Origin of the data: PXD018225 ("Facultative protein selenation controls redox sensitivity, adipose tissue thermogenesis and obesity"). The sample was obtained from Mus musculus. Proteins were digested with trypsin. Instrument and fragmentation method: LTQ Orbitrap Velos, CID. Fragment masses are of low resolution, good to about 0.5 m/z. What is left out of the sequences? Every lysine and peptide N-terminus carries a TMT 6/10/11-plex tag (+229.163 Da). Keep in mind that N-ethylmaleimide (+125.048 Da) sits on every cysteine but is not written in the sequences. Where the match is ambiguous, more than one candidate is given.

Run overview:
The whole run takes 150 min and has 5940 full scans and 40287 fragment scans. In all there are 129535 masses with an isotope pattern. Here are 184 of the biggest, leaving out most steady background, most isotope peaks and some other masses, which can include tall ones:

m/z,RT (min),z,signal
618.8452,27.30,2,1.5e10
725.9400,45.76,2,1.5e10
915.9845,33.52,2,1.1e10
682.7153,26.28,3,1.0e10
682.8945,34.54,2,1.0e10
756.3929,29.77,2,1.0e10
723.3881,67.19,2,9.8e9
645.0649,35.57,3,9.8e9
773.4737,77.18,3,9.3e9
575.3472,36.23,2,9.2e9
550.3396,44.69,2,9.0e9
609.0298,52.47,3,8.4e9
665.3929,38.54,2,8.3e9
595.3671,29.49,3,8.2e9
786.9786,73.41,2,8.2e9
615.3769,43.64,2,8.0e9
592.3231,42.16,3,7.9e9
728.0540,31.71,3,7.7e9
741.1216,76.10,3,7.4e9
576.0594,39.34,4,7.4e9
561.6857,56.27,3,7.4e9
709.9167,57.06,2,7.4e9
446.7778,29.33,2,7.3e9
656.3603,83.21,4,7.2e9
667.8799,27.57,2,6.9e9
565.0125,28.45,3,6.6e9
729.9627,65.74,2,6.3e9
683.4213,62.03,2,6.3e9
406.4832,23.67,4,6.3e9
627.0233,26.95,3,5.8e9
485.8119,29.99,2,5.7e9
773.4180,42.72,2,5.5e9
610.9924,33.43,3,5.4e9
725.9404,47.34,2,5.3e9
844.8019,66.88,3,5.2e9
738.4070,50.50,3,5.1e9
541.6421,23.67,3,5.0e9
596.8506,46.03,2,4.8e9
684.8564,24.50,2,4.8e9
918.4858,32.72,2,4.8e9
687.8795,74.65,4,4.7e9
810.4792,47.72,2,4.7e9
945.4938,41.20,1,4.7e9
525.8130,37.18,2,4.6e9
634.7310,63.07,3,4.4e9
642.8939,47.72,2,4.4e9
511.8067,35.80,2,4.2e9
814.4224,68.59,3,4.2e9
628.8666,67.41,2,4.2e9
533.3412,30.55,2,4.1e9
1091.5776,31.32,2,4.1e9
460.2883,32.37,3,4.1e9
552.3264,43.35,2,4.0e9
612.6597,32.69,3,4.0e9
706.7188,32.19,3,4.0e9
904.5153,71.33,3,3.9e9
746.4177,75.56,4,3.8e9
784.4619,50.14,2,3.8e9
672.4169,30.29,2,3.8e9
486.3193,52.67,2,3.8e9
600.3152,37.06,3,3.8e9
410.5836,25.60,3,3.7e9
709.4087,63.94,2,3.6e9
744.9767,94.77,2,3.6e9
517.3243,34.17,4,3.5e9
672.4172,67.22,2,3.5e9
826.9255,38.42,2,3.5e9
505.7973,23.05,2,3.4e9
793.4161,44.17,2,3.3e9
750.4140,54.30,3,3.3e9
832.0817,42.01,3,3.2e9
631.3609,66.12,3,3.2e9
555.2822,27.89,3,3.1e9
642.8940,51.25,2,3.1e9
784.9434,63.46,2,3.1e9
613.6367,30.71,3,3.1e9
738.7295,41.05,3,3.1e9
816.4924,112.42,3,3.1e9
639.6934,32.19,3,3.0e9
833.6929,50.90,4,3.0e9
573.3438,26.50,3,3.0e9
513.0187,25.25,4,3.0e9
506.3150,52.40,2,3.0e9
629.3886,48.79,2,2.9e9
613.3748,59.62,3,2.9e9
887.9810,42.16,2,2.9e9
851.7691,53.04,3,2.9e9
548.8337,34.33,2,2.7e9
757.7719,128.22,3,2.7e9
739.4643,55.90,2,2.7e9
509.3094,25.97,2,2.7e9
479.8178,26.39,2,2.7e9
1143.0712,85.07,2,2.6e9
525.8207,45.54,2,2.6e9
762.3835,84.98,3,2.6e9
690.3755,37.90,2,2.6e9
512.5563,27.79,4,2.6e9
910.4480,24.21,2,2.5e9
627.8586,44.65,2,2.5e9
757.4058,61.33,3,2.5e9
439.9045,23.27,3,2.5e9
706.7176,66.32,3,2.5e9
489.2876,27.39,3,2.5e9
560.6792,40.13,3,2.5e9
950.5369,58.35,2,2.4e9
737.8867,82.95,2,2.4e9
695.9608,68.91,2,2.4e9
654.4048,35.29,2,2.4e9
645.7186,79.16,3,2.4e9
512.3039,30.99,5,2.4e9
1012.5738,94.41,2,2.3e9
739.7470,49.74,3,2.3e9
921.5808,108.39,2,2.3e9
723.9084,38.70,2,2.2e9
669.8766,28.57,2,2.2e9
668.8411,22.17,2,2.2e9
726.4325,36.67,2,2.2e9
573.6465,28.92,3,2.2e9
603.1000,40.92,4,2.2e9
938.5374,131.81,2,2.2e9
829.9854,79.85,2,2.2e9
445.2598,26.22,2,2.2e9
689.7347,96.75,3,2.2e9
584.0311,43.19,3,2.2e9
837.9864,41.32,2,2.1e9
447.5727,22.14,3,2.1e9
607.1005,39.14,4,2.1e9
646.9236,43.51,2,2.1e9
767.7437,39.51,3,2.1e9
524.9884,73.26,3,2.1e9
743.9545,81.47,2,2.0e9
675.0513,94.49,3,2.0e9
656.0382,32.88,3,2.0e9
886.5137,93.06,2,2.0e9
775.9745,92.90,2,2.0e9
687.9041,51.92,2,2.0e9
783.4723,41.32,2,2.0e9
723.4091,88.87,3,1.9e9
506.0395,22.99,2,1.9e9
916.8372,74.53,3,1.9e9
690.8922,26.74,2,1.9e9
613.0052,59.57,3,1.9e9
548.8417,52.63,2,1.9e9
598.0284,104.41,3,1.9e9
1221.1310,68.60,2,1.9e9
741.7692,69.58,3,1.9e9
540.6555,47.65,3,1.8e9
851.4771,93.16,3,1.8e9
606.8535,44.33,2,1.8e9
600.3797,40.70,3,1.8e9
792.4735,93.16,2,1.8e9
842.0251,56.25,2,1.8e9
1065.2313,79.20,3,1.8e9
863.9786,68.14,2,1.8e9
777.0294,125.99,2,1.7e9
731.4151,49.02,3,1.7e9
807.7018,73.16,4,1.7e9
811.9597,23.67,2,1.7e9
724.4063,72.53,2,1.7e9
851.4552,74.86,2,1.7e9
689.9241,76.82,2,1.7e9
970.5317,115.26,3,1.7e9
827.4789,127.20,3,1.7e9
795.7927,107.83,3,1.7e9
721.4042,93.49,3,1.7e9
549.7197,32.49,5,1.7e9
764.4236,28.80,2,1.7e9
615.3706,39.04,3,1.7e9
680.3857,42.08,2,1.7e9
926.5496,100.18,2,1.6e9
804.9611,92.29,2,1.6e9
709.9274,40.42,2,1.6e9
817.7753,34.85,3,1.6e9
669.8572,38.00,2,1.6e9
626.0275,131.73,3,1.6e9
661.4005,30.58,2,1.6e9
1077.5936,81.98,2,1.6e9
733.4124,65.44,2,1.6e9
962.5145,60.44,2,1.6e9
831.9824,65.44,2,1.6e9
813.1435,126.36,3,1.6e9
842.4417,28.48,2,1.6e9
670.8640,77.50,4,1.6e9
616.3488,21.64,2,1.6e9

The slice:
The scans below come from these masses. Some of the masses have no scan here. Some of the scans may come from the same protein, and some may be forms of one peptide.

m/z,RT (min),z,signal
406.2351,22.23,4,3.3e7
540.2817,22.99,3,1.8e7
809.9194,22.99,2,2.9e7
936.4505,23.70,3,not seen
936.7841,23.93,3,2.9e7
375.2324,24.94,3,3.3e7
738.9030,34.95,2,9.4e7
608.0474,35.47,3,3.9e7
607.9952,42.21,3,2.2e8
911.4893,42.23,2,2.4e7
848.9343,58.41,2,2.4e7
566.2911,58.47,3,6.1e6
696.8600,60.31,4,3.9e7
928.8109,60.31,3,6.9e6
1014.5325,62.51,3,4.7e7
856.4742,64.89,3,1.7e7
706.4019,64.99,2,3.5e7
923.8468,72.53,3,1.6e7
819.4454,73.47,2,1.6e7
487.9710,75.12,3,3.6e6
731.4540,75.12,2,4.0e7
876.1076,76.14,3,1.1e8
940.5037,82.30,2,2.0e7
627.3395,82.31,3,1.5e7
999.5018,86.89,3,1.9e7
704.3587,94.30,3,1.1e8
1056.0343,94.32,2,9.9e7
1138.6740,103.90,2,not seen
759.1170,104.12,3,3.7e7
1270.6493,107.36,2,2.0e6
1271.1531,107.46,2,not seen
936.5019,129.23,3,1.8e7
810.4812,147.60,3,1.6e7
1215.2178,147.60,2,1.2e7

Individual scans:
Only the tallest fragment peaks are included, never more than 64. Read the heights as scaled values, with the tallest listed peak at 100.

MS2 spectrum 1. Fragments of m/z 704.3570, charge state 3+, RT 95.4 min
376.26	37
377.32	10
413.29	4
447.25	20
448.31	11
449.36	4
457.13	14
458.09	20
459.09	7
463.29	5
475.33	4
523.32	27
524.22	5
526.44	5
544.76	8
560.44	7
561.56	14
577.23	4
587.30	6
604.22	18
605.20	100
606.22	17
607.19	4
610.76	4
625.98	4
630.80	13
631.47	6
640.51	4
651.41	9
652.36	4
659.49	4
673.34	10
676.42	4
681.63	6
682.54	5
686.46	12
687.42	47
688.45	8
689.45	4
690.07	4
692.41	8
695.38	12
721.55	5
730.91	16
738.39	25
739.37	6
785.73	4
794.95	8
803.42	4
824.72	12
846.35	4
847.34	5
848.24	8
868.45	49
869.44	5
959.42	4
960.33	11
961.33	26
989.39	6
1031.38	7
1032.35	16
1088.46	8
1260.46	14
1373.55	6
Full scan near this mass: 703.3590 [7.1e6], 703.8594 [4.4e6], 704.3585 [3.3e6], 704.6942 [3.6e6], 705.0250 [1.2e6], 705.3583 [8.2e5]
Interpreted peaks: 376.26 y1, 523.32 y2, 651.41 y3, 738.39 y4, 561.56 y8^2, 803.42 b4, 989.39 b5, 1088.46 b6, 544.76 b6^2, 1260.46 b8, 630.80 b8^2, 1373.55 b9, 687.42 b9^2, 730.91 b10^2, 794.95 b11^2, 868.45 b12^2, 961.33 a5, 377.32 y1 isotope, 524.22 y2 isotope, 652.36 y3 isotope, 739.37 y4 isotope
Candidates:
- TCEDWVDGISQFK | near certain

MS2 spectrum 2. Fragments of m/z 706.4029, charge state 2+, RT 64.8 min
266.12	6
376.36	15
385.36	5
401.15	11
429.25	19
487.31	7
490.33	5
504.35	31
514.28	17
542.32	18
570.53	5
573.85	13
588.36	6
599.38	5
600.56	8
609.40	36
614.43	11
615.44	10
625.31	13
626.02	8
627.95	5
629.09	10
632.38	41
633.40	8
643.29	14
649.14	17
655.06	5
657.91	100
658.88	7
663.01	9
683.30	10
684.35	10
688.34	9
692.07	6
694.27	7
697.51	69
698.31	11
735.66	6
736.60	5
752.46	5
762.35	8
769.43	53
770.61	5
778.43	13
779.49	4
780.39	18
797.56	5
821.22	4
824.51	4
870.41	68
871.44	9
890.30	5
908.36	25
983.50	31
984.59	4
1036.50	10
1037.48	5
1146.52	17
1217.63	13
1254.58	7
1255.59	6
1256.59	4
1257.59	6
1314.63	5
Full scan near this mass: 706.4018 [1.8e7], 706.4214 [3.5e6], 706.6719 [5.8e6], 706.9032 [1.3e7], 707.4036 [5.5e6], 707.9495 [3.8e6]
Interpreted peaks: no ion series assigned
Candidates: unassigned

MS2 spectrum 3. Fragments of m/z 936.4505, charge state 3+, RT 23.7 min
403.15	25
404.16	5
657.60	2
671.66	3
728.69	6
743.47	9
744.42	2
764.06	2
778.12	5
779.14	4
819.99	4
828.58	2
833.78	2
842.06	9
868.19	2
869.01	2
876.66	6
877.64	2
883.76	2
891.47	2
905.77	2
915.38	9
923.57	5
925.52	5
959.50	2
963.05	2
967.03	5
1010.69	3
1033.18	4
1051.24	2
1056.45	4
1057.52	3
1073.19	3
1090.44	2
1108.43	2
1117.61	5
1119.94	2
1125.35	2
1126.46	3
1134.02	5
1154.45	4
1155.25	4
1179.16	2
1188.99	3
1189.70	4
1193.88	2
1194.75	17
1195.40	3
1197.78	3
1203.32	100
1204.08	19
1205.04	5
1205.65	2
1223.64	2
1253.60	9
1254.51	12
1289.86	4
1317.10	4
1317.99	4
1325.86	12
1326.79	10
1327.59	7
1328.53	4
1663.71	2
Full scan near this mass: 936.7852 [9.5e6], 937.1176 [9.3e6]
Interpreted peaks: 403.15 y2, 1125.35 y9, 1253.60 y10, 876.66 y14^2, 1033.18 y17^2, 1197.78 y20^2, 1254.51 y21^2, 743.47 b5, 1056.45 b8, 728.69 b11^2, 778.12 b12^2, 842.06 b13^2, 923.57 b14^2, 967.03 b15^2, 1010.69 b16^2, 1203.32 b20^2, 1317.10 b21^2, 915.38 b14-NH3^2, 1194.75 b9-H2O or b20-NH3^2, 404.16 y2 isotope, 744.42 b5 isotope, 1057.52 b8 isotope
Candidates:
- ALQSNPSERENVQYSSVNGDCR | near certain

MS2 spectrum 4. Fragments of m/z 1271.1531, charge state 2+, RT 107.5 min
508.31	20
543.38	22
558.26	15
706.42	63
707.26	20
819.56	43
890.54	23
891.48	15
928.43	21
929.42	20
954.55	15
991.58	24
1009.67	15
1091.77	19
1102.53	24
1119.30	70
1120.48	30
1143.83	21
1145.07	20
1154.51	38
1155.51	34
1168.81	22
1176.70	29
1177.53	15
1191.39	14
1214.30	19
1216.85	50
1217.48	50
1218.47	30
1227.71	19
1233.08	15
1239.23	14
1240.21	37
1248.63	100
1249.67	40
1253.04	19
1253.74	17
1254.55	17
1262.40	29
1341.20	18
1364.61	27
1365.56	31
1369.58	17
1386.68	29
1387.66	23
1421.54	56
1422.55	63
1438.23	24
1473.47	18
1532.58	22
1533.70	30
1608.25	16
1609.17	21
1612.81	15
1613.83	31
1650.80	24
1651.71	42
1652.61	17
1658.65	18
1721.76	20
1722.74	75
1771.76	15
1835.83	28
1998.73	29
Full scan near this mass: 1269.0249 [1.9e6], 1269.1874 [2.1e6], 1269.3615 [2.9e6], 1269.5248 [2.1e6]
Interpreted peaks: 508.31 y3, 928.43 y7, 1154.51 y9, 1364.61 y11, 1421.54 y12, 1650.80 y14, 1721.76 y15, 543.38 b3, 706.42 b4, 819.56 b5, 890.54 b6, 991.58 b7, 1119.30 b8, 1176.70 b9, 1386.68 b11, 1612.81 b13, 1102.53 b8-NH3, 1369.58 b11-NH3, 707.26 b4 isotope, 891.48 b6 isotope, 1120.48 b8 isotope, 1155.51 y9 isotope, 1177.53 b9 isotope, 1387.66 b11 isotope
Candidates:
- QNAYIATQGPLPETFGDFWR as its M+1 isotope | very likely

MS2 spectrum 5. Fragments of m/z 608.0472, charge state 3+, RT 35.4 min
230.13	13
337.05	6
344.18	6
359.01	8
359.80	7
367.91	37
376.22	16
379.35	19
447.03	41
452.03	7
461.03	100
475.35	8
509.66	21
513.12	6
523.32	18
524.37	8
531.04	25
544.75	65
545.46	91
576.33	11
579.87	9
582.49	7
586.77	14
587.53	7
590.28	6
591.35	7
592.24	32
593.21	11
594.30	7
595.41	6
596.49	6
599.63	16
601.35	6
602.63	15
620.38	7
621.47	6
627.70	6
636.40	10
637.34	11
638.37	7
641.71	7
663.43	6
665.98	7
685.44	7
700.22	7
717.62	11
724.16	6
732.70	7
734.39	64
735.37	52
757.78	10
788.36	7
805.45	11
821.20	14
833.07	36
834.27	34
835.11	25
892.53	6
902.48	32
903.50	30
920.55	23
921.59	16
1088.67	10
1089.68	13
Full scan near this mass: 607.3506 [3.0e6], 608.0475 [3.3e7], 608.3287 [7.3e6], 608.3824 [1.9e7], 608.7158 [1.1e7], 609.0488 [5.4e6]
Interpreted peaks: 376.22 y1, 523.32 y2, 637.34 y3, 734.39 y4, 367.91 y4^2, 805.45 y5, 902.48 y6, 379.35 b3^2, 920.55 b4, 461.03 b4^2, 509.66 b5^2, 1088.67 b6, 544.75 b6^2, 620.38 y3-NH3, 788.36 y5-NH3, 892.53 a4, 524.37 y2 isotope, 921.59 b4 isotope
Candidates:
- KIGYPAPNFK | near certain

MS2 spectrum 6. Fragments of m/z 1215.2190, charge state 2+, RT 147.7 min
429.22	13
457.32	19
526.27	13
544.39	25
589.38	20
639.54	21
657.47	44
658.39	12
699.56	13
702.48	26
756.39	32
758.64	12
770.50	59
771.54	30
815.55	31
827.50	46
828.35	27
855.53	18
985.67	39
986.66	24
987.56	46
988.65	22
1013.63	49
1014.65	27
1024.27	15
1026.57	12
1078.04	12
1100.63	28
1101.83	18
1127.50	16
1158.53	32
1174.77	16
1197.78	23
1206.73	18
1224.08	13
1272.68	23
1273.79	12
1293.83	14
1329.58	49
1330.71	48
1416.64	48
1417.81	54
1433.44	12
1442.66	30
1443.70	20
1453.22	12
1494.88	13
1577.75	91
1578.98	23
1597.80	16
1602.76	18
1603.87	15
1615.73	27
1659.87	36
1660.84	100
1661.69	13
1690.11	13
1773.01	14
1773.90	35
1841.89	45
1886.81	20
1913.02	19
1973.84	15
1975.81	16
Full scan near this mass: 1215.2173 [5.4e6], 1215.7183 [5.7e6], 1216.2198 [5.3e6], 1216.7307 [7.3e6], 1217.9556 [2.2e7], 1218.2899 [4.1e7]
Interpreted peaks: 589.38 y4, 702.48 y5, 815.55 y6, 987.56 y8, 1416.64 y13, 1602.76 y14, 1659.87 y15, 1773.01 y16, 457.32 b2, 544.39 b3, 657.47 b4, 770.50 b5, 827.50 b6, 1013.63 b7, 1272.68 b10, 1442.66 b12, 526.27 b3-H2O, 639.54 b4-H2O, 1597.80 b14-NH3, 429.22 a2 or y2-H2O, 1100.63 b8 or y9, 1197.78 y11-NH3 or b9-H2O, 1329.58 y12 or b11, 658.39 b4 isotope, 771.54 b5 isotope, 828.35 b6 isotope, 988.65 y8 isotope, 1014.65 b7 isotope, 1273.79 b10 isotope, 1443.70 b12 isotope, 1603.87 y14 isotope
Candidates:
- QVSLLGWSDGGITALIAAAK | near certain

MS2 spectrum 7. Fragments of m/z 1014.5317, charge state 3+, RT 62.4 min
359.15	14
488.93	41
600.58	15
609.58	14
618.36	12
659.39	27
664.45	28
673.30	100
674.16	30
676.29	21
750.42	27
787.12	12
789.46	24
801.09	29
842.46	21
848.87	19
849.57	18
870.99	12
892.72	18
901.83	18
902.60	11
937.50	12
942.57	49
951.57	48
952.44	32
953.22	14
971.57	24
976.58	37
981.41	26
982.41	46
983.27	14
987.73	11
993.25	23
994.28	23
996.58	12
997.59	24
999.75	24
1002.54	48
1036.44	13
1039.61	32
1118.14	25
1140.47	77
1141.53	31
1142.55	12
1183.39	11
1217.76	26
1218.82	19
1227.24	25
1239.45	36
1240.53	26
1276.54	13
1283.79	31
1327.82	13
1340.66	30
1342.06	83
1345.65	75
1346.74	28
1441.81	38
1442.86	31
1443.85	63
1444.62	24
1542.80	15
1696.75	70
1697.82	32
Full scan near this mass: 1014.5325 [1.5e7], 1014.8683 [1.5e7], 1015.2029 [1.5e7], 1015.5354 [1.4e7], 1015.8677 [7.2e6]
Interpreted peaks: 676.29 y6, 789.46 y7, 1039.61 y9, 1140.47 y10, 1239.45 y11, 1340.66 y12, 1441.81 y13, 1542.80 y14, 1696.75 y16, 848.87 y16^2, 1276.54 y22^2, 976.58 b4, 488.93 b4^2, 1217.76 b7, 609.58 b7^2, 1345.65 b8, 673.30 b8^2, 750.42 b10^2, 901.83 b13^2, 951.57 b14^2, 1183.39 b18^2, 1227.24 b19^2, 842.46 b12-H2O^2, 942.57 b14-H2O^2, 993.25 b15-H2O^2, 1036.44 b16-H2O^2, 1118.14 b17-H2O^2, 1283.79 b20-H2O^2, 359.15 y3 or b1, 1342.06 y23^2 or b21^2, 1141.53 y10 isotope, 1218.82 b7 isotope, 1240.53 y11 isotope, 1346.74 b8 isotope, 1442.86 y13 isotope, 1697.82 y16 isotope
Candidates:
- EMKEPGSQPGTTTVTSYLSMVPSR | near certain

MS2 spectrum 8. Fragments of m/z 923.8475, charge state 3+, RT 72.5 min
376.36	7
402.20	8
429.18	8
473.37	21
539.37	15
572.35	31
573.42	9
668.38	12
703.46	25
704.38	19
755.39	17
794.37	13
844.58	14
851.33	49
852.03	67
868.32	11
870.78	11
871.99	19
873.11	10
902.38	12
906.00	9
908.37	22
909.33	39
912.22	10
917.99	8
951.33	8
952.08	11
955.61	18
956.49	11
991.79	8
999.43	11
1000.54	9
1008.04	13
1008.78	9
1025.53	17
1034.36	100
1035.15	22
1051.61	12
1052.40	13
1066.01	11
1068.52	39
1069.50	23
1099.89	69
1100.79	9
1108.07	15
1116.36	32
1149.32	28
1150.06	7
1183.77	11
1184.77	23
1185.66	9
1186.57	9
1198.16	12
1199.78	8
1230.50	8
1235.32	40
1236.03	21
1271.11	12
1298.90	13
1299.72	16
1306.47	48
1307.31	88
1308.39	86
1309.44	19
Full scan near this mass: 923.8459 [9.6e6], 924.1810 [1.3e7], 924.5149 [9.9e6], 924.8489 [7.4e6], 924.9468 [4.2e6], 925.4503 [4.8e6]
Interpreted peaks: 376.36 y1, 539.37 y2, 668.38 y3, 755.39 y4, 955.61 y6, 1068.52 y7, 1183.77 y8, 844.58 y10^2, 1034.36 y14^2, 1099.89 y15^2, 1149.32 y16^2, 1184.77 y17^2, 1235.32 y18^2, 402.20 b2, 473.37 b3, 572.35 b4, 703.46 b5, 851.33 b12^2, 951.33 b14^2, 1008.04 b15^2, 1116.36 b17^2, 908.37 b13^2 or y11^2, 1051.61 b16^2 or y7-NH3, 917.99 precursor-H2O^3, 573.42 b4 isotope, 956.49 y6 isotope, 1069.50 y7 isotope
Candidates:
- ATAVMPD(-h2o)GQFKDISLSEYK | likely

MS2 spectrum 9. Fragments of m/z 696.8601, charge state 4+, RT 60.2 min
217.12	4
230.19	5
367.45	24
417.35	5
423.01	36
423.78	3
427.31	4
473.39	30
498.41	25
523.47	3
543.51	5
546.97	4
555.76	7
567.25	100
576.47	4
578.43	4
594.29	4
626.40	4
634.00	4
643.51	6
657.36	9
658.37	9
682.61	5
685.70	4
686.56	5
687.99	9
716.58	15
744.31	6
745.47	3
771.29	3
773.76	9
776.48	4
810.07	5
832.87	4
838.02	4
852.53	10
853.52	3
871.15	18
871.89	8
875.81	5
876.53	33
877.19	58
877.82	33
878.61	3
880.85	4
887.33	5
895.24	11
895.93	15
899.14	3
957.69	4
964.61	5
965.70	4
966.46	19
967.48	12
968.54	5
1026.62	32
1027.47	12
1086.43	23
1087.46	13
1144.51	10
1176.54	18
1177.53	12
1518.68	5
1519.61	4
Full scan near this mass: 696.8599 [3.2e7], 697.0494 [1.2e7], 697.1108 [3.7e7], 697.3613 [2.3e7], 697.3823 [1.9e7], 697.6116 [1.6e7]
Interpreted peaks: 367.45 y2^2, 498.41 y4^2, 555.76 y5^2, 634.00 y6^2, 523.47 y8^3, 567.25 y9^3, 964.61 y11^2, 744.31 b5, 1086.43 b8, 1518.68 b11, 838.02 b12^2, 895.24 b13^2, 1026.62 b15^2, 716.58 y2-NH3, 1176.54 y14-H2O^2, 745.47 b5 isotope, 1087.46 b8 isotope, 1519.61 b11 isotope
Candidates:
- GAGCTINDMWDRDFDKK | near certain

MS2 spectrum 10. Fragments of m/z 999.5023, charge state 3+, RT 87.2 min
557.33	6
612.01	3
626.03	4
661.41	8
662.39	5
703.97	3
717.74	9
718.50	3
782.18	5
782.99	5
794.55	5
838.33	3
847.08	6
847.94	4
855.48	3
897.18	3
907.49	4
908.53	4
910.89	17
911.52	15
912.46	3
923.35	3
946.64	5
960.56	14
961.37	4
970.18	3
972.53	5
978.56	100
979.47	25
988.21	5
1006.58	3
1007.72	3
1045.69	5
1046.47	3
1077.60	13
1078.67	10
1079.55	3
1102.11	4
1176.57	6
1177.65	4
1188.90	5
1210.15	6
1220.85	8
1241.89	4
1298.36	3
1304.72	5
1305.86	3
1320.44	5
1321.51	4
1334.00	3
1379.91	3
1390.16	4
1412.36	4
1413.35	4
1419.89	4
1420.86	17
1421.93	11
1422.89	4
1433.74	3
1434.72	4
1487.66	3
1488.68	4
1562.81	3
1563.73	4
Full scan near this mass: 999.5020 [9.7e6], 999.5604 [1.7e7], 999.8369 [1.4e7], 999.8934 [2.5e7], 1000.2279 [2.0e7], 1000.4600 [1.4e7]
Interpreted peaks: 557.33 y5, 1006.58 y16^2, 1487.66 b11, 1220.85 b17^2, 1304.72 y9-NH3, 1305.86 y9-NH3 isotope, 1488.68 b11 isotope
Candidates:
- VADECIQIM(ox)GGMGFMKEPGVER | long shot

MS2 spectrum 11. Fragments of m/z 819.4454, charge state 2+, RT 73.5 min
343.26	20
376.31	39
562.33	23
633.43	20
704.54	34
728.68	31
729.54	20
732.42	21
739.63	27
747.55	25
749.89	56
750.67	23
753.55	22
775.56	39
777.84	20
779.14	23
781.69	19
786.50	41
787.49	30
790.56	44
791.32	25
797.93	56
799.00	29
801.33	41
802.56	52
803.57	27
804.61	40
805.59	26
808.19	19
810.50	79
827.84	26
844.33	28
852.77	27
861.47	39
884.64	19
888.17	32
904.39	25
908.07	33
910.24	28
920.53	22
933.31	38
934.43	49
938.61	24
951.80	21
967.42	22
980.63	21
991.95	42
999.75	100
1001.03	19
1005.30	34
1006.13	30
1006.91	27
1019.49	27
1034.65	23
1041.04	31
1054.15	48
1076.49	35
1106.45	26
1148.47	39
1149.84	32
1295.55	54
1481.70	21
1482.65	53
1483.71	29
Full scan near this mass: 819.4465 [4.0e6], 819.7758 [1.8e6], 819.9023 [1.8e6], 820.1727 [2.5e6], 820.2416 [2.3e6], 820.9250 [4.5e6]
Interpreted peaks: 376.31 y1, 562.33 y2, 633.43 y3, 704.54 y4, 920.53 y6, 1148.47 y7, 1295.55 y8, 343.26 b1, 934.43 b5, 1005.30 b6, 1076.49 b7, 810.50 precursor-H2O^2
Candidates:
- IFCSEAAWK | near certain

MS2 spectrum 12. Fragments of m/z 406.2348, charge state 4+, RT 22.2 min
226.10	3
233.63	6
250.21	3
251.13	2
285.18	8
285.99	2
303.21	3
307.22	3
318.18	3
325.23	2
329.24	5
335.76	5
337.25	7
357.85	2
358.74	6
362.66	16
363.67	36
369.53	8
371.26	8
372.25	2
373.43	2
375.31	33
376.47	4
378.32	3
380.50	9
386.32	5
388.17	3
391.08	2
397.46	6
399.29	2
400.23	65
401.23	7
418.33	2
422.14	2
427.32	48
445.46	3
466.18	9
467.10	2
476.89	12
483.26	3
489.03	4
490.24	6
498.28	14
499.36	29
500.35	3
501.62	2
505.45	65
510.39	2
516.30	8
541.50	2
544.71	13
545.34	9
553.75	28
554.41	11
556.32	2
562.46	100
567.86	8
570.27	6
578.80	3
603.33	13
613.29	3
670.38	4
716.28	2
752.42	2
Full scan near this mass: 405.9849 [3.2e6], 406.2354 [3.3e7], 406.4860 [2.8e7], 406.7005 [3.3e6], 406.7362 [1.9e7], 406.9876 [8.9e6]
Interpreted peaks: 303.21 y2, 466.18 y3, 603.33 y4, 427.32 y6^2, 476.89 y7^2, 505.45 y8^2, 562.46 y9^2, 375.31 y9^3, 329.24 b1, 400.23 b2, 499.36 b3, 613.29 b4, 670.38 b5, 578.80 b9^2, 401.23 b2 isotope, 467.10 y3 isotope, 500.35 b3 isotope
Candidates:
- VAVNGVHLHYQR | near certain

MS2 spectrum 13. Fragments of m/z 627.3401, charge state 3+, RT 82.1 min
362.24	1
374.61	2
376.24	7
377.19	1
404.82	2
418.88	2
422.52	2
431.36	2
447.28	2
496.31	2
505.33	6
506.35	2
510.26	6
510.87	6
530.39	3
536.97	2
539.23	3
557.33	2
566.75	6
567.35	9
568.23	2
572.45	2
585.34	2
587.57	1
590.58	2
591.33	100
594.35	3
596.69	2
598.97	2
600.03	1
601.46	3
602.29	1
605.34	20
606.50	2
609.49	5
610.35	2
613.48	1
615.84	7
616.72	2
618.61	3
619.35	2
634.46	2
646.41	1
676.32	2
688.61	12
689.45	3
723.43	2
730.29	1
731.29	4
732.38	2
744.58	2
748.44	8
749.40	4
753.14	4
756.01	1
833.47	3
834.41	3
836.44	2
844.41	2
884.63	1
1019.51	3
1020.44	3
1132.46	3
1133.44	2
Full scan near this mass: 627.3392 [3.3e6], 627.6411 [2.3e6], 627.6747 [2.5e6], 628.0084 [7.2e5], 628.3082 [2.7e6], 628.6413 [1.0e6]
Interpreted peaks: 376.24 y1, 505.33 y2, 748.44 y4, 833.47 b5, 1019.51 b6, 510.26 b6^2, 1132.46 b7, 688.61 b9^2, 844.41 y5-NH3, 377.19 y1 isotope, 506.35 y2 isotope, 749.40 y4 isotope, 1133.44 b7 isotope
Candidates:
- QDVFNWLNEEK | very likely

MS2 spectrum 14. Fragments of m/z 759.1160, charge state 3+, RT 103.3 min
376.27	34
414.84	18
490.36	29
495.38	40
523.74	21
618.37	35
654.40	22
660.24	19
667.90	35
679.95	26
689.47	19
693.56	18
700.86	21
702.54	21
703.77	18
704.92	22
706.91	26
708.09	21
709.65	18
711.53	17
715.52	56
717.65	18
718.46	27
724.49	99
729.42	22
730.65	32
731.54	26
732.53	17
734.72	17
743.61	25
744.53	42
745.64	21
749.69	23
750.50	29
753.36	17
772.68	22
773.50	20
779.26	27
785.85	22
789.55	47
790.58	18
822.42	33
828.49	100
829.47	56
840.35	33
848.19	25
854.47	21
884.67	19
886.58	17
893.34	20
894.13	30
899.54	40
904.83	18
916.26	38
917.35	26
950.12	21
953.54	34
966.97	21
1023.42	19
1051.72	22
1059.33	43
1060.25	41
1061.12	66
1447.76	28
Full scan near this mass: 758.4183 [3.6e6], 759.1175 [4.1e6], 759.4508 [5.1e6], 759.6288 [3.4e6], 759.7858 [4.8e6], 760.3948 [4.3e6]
Interpreted peaks: 376.27 y1, 618.37 y3, 828.49 y5, 414.84 y5^2, 966.97 y14^2, 718.46 b4, 495.38 b6^2, 667.90 b9^2, 1447.76 b10, 724.49 b10^2, 715.52 b10-H2O^2, 490.36 y2 or b2, 884.67 b13-H2O^2 or y13-H2O^2, 893.34 y13^2 or b13^2, 753.36 precursor-H2O^3
Candidates:
- LFLDRDLMTLPIQNK | near certain

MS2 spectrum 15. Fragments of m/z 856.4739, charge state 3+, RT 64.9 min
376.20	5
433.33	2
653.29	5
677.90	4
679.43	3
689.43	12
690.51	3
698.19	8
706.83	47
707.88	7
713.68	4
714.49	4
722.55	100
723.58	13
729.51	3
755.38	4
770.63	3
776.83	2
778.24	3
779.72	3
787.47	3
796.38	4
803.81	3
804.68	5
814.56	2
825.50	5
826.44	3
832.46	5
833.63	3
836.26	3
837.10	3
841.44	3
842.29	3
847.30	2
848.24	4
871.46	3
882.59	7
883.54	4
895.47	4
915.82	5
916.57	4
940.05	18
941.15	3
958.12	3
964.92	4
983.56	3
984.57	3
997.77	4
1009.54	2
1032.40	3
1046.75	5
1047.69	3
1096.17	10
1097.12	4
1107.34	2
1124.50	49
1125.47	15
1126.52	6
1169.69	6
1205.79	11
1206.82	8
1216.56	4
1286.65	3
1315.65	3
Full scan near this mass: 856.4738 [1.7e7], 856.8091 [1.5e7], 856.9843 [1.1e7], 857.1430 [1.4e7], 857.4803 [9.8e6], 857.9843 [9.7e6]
Interpreted peaks: 376.20 y1, 689.43 y4, 722.55 y9^2, 958.12 y13^2, 1096.17 y15^2, 653.29 b3, 796.38 b4, 895.47 b5, 1009.54 b6, 1124.50 b7, 825.50 b10^2, 882.59 b11^2, 940.05 b12^2, 690.51 y4 isotope, 1125.47 b7 isotope
Candidates:
- FFEE(me)VNDPAKNDALEK | very likely

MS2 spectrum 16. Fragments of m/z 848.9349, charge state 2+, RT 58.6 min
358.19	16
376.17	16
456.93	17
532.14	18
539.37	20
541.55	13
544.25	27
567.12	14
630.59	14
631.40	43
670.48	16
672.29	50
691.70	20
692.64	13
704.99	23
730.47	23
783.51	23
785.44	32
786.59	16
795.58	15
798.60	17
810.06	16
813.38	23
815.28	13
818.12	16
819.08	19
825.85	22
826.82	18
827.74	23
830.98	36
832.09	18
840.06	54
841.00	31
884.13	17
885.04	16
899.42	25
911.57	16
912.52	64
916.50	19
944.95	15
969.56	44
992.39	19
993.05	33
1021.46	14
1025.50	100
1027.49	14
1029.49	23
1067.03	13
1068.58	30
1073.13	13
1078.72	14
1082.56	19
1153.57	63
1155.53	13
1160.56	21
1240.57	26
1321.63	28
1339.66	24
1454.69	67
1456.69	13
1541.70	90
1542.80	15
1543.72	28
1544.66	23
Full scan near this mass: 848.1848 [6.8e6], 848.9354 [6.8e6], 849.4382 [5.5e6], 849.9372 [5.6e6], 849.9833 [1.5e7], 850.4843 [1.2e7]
Interpreted peaks: 358.19 y3, 544.25 y5, 672.29 y7, 785.44 y8, 813.38 b4, 912.52 b5, 1025.50 b6, 1082.56 b7, 1153.57 b8, 1339.66 b10, 1454.69 b11, 1541.70 b12, 1321.63 b10-H2O, 1240.57 b9 or y11, 840.06 precursor-H2O^2, 786.59 y8 isotope, 1542.80 b12 isotope
Candidates:
- LNCQVIGASVDSH | near certain

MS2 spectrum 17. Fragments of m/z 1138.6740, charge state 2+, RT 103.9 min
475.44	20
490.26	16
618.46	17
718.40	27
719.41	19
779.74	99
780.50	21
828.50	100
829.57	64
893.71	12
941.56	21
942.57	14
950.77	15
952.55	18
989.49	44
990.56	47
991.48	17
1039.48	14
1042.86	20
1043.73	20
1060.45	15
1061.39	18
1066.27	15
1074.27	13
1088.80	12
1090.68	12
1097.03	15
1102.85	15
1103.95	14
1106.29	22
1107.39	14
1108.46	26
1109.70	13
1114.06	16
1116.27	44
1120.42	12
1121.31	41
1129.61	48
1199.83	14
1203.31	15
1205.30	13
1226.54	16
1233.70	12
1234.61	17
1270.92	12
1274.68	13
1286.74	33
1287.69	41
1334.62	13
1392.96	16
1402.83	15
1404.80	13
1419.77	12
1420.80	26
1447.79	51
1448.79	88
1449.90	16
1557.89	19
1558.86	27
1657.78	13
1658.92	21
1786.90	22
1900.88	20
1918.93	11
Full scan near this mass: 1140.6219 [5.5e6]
Interpreted peaks: 618.46 y3, 828.50 y5, 941.56 y6, 1286.74 y9, 1557.89 y11, 779.74 y11^2, 718.40 b4, 989.49 b6, 1233.70 b8, 1334.62 b9, 1447.79 b10, 1657.78 b12, 1419.77 a10, 490.26 y2 or b2, 893.71 y13^2 or b13^2, 1129.61 precursor-H2O^2, 829.57 y5 isotope, 942.57 y6 isotope
Candidates:
- LFLDRDLMTLPIQNK as its M+1 isotope | near certain

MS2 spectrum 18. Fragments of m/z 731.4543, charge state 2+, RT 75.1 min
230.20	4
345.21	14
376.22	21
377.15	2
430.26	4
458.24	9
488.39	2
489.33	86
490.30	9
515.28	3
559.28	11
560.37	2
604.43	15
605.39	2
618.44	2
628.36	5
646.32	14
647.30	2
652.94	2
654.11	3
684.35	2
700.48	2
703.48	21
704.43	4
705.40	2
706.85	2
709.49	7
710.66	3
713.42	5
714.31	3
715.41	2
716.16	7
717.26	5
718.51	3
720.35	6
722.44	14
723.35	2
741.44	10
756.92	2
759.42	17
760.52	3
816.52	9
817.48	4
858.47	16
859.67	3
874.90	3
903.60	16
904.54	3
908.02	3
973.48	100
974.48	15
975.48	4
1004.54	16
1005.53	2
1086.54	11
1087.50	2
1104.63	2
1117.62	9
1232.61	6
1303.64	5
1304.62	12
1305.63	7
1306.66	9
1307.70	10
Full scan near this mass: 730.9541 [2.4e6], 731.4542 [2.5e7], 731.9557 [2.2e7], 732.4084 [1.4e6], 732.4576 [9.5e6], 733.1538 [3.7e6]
Interpreted peaks: 376.22 y1, 489.33 y2, 604.43 y3, 703.48 y4, 816.52 y5, 903.60 y6, 1004.54 y7, 1117.62 y8, 345.21 b1, 458.24 b2, 559.28 b3, 646.32 b4, 759.42 b5, 858.47 b6, 973.48 b7, 1086.54 b8, 628.36 b4-H2O, 741.44 b5-H2O, 430.26 a2, 722.44 precursor-H2O^2, 377.15 y1 isotope, 490.30 y2 isotope, 560.37 b3 isotope, 605.39 y3 isotope, 647.30 b4 isotope, 704.43 y4 isotope, 760.52 b5 isotope, 817.48 y5 isotope, 904.54 y6 isotope, 974.48 b7 isotope, 1005.53 y7 isotope, 1087.50 b8 isotope
Candidates:
- DLTSIVDIK | near certain

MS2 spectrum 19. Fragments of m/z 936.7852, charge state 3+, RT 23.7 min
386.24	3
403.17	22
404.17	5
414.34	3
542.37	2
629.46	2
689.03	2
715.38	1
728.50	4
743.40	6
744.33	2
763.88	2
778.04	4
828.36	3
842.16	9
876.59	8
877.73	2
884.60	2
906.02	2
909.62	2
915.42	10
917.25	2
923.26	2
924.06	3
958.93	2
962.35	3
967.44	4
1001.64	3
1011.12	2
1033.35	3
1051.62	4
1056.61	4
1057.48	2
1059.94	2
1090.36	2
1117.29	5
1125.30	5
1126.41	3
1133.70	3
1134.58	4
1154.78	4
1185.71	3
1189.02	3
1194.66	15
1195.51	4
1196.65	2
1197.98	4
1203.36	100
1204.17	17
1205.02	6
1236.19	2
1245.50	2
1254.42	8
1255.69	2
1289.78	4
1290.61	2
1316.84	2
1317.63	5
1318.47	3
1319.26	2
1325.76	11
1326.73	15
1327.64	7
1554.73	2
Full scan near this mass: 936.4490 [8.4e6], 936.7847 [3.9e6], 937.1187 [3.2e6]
Interpreted peaks: 403.17 y2, 962.35 y8, 876.59 y14^2, 1133.70 y19^2, 414.34 b2, 743.40 b5, 1056.61 b8, 728.50 b11^2, 1554.73 b12, 778.04 b12^2, 842.16 b13^2, 1117.29 b18^2, 1203.36 b20^2, 915.42 b14-NH3^2, 1001.64 b16-H2O^2, 1194.66 b9-H2O or b20-NH3^2, 404.17 y2 isotope, 744.33 b5 isotope, 1057.48 b8 isotope
Candidates:
- ALQSNPSERENVQYSSVNGDCR as its M+1 isotope | toss-up
- ALQSNPSERENVQ(deam)YSSVNGDCR | long shot
- ALQSNPSERENVQYSSVN(deam)GDCR | long shot
Either deamidation, or the instrument picked a heavier isotope.

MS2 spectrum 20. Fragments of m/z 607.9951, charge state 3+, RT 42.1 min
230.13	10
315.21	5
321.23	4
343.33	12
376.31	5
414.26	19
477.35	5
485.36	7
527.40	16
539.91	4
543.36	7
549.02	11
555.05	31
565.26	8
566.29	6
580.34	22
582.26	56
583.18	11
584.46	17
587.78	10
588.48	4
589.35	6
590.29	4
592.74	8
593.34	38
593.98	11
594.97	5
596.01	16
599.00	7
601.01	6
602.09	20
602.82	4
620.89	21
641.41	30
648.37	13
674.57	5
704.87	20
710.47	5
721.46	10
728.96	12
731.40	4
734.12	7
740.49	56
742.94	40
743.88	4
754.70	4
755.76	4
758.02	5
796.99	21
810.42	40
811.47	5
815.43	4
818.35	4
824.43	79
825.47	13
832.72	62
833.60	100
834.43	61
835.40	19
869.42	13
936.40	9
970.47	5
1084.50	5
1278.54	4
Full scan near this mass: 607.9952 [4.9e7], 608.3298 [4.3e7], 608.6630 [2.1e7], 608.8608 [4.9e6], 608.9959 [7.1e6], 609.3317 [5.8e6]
Interpreted peaks: 485.36 y3, 582.26 y4, 648.37 y10^2, 704.87 y11^2, 740.49 y12^2, 343.33 b1, 414.26 b2, 527.40 b3, 584.46 b4, 641.41 b5, 869.42 b6, 970.47 b7, 1084.50 b8, 620.89 b9^2, 742.94 b11^2, 824.43 b12^2, 565.26 y4-NH3, 721.46 y5-NH3, 1278.54 y10-NH3, 731.40 y12-H2O^2, 815.43 b12-H2O^2, 315.21 a1, 602.09 precursor-H2O^3, 583.18 y4 isotope
Candidates:
- LALGGCTNRPFYR | near certain

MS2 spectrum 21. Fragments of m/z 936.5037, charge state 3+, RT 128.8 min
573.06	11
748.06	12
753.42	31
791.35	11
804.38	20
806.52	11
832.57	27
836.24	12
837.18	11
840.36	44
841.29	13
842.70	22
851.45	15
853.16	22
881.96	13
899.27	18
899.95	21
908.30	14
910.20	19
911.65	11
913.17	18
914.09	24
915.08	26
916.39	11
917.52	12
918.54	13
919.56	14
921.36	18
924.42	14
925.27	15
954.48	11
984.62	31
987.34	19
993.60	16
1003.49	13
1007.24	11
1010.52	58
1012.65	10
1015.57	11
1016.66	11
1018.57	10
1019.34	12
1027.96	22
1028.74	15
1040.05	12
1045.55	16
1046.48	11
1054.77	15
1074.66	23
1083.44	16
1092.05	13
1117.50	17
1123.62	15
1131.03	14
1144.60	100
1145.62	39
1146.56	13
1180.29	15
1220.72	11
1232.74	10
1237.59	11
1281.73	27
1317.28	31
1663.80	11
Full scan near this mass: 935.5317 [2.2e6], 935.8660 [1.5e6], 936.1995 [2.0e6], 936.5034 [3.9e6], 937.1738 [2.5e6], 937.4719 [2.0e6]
Interpreted peaks: 753.42 y6, 840.36 y7, 1010.52 y9, 1123.62 y10, 1237.59 y12, 1663.80 y16, 832.57 y16^2, 881.96 y17^2, 804.38 b6, 917.52 b7, 1045.55 b8, 1144.60 b9, 899.95 b16^2, 984.62 b18^2, 1027.96 b19^2, 1281.73 b23^2, 1317.28 b24^2, 841.29 y7 isotope, 1046.48 b8 isotope, 1145.62 b9 isotope
Candidates:
- ELGAFGLQVPSELGGLGLSNTQ(deam)YAR | toss-up
- ELGAFGLQVPSELGGLGLSN(deam)TQYAR | toss-up
Too few site-determining ions to place the modification firmly.

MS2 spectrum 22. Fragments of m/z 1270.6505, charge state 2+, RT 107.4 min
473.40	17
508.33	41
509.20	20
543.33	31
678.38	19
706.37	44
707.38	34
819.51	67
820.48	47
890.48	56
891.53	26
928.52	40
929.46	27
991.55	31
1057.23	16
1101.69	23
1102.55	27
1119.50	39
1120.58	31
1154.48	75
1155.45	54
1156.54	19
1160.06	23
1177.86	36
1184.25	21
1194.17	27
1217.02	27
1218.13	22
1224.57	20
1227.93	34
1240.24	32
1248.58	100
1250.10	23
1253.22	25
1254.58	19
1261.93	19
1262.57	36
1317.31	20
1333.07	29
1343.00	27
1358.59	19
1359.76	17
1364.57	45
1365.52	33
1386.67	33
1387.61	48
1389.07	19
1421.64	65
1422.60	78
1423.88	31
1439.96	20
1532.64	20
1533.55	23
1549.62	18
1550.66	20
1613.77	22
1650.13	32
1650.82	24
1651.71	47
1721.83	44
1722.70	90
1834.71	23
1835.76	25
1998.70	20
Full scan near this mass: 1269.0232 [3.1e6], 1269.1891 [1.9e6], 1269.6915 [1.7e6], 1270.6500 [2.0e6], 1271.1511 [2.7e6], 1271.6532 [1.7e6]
Interpreted peaks: 508.33 y3, 928.52 y7, 1057.23 y8, 1154.48 y9, 1364.57 y11, 1421.64 y12, 1549.62 y13, 1650.82 y14, 1721.83 y15, 1834.71 y16, 543.33 b3, 706.37 b4, 819.51 b5, 890.48 b6, 991.55 b7, 1119.50 b8, 1386.67 b11, 1532.64 y13-NH3, 1101.69 b8-H2O, 1102.55 b8-NH3, 678.38 a4, 1261.93 precursor-H2O^2, 1262.57 precursor-NH3^2, 891.53 b6 isotope, 929.46 y7 isotope, 1120.58 b8 isotope, 1155.45 y9 isotope, 1365.52 y11 isotope, 1533.55 y13-NH3 isotope, 1550.66 y13 isotope, 1835.76 y16 isotope
Candidates:
- QNAYIATQGPLPETFGDFWR | near certain

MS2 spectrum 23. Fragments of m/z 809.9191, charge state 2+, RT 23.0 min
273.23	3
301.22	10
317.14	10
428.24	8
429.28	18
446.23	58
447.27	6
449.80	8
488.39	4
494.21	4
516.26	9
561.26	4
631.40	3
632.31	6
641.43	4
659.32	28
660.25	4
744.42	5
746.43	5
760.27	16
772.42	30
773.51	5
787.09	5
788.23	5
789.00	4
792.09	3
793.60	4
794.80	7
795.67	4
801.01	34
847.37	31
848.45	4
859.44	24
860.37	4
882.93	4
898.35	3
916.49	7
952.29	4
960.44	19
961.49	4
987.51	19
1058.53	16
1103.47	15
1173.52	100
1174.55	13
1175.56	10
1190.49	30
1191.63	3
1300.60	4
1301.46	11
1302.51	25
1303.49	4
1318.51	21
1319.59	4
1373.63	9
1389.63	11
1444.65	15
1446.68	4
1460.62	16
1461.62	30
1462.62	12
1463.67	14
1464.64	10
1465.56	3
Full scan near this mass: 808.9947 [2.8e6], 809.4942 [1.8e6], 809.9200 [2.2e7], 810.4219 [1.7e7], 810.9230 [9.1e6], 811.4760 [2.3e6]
Interpreted peaks: 317.14 y3, 446.23 y4, 561.26 y5, 632.31 y6, 760.27 y8, 847.37 y9, 960.44 y10, 1103.47 y11, 1190.49 y12, 1318.51 y13, 301.22 b1, 429.28 b2, 516.26 b3, 659.32 b4, 772.42 b5, 859.44 b6, 916.49 b7, 987.51 b8, 1058.53 b9, 1173.52 b10, 1302.51 b11, 1373.63 b12, 1444.65 b13, 428.24 y4-H2O, 1300.60 y13-H2O, 641.43 b4-H2O, 898.35 b7-H2O, 273.23 a1, 488.39 a3, 631.40 a4, 744.42 a5, 801.01 precursor-H2O^2, 447.27 y4 isotope, 660.25 b4 isotope, 773.51 b5 isotope, 848.45 y9 isotope, 860.37 b6 isotope, 961.49 y10 isotope, 1174.55 b10 isotope, 1191.63 y12 isotope, 1303.49 b11 isotope, 1319.59 y13 isotope
Candidates:
- AQSE(me)LSGAADEAAR | very likely

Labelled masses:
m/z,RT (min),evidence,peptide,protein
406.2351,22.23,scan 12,VAVNGVHLHYQR,Bphl
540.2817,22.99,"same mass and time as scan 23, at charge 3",AQSE(me)LSGAADEAAR,Atp5f1d
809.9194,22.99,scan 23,AQSE(me)LSGAADEAAR,Atp5f1d
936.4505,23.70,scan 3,ALQSNPSERENVQYSSVNGDCR,Pvr
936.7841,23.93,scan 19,ALQSNPSERENVQYSSVNGDCR as its M+1 isotope (uncertain),Pvr
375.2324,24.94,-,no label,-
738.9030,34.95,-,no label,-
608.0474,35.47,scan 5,KIGYPAPNFK,Prdx1
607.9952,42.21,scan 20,LALGGCTNRPFYR,Mrps16
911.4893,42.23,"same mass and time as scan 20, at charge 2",LALGGCTNRPFYR,Mrps16
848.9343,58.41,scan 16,LNCQVIGASVDSH,Prdx1
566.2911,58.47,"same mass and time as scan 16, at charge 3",LNCQVIGASVDSH,Prdx1
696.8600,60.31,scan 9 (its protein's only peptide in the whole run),GAGCTINDMWDRDFDKK,Coq2 (rests on one peptide)
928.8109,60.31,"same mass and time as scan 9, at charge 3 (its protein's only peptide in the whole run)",GAGCTINDMWDRDFDKK,Coq2 (rests on one peptide)
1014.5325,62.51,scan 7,EMKEPGSQPGTTTVTSYLSMVPSR,Pvr
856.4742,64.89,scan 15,FFEE(me)VNDPAKNDALEK,Acadvl
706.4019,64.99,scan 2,no label,-
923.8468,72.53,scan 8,ATAVMPD(-h2o)GQFKDISLSEYK (uncertain),"Prdx1, if the peptide is right"
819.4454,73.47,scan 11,IFCSEAAWK,Acadvl
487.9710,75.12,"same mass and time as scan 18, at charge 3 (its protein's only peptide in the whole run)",DLTSIVDIK,Mycbp2 (rests on one peptide)
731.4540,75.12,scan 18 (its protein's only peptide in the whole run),DLTSIVDIK,Mycbp2 (rests on one peptide)
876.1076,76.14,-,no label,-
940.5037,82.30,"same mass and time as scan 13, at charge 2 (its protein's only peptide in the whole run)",QDVFNWLNEEK,Ppp6r1 (rests on one peptide)
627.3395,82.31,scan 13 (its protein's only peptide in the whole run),QDVFNWLNEEK,Ppp6r1 (rests on one peptide)
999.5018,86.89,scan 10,VADECIQIM(ox)GGMGFMKEPGVER (only a guess),"Acadvl, if the peptide is right"
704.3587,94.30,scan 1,TCEDWVDGISQFK,Bphl
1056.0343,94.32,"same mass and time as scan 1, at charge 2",TCEDWVDGISQFK,Bphl
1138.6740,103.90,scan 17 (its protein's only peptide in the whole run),LFLDRDLMTLPIQNK as its M+1 isotope,Fech (rests on one peptide)
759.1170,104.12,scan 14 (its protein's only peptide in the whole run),LFLDRDLMTLPIQNK,Fech (rests on one peptide)
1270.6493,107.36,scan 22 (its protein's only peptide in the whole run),QNAYIATQGPLPETFGDFWR,Ptprs (rests on one peptide)
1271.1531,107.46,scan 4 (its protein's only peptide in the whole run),QNAYIATQGPLPETFGDFWR as its M+1 isotope,Ptprs (rests on one peptide)
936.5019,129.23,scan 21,ELGAFGLQVPSELGGLGLSNTQ(deam)YAR (site uncertain),Acadvl
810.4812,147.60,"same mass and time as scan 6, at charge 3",QVSLLGWSDGGITALIAAAK,Bphl
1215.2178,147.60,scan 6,QVSLLGWSDGGITALIAAAK,Bphl

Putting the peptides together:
- Scans 1, 6 and 12: 3 peptides of Serine hydrolase BPHL (Bphl, Q8R164). These scans cover residues 44-55, 132-151 and 205-217 of its 291 residues.
- Scans 3, 7 and 19: 2 peptides of Cd155 (Pvr, Q91WP1). These scans cover residues 189-212 and 378-399 of its 408 residues.
- Scans 5 and 16: 2 peptides of Peroxiredoxin-1 (Prdx1, P35700). These scans cover residues 7-16 and 69-81 of its 199 residues. Scan 8 may belong here too.
- Scans 11, 15 and 21: 3 peptides of Very long-chain specific acyl-CoA dehydrogenase, mitochondrial (Acadvl, P50544). These scans cover residues 113-128, 139-163 and 421-429 of its 656 residues. Scan 10 may belong here too.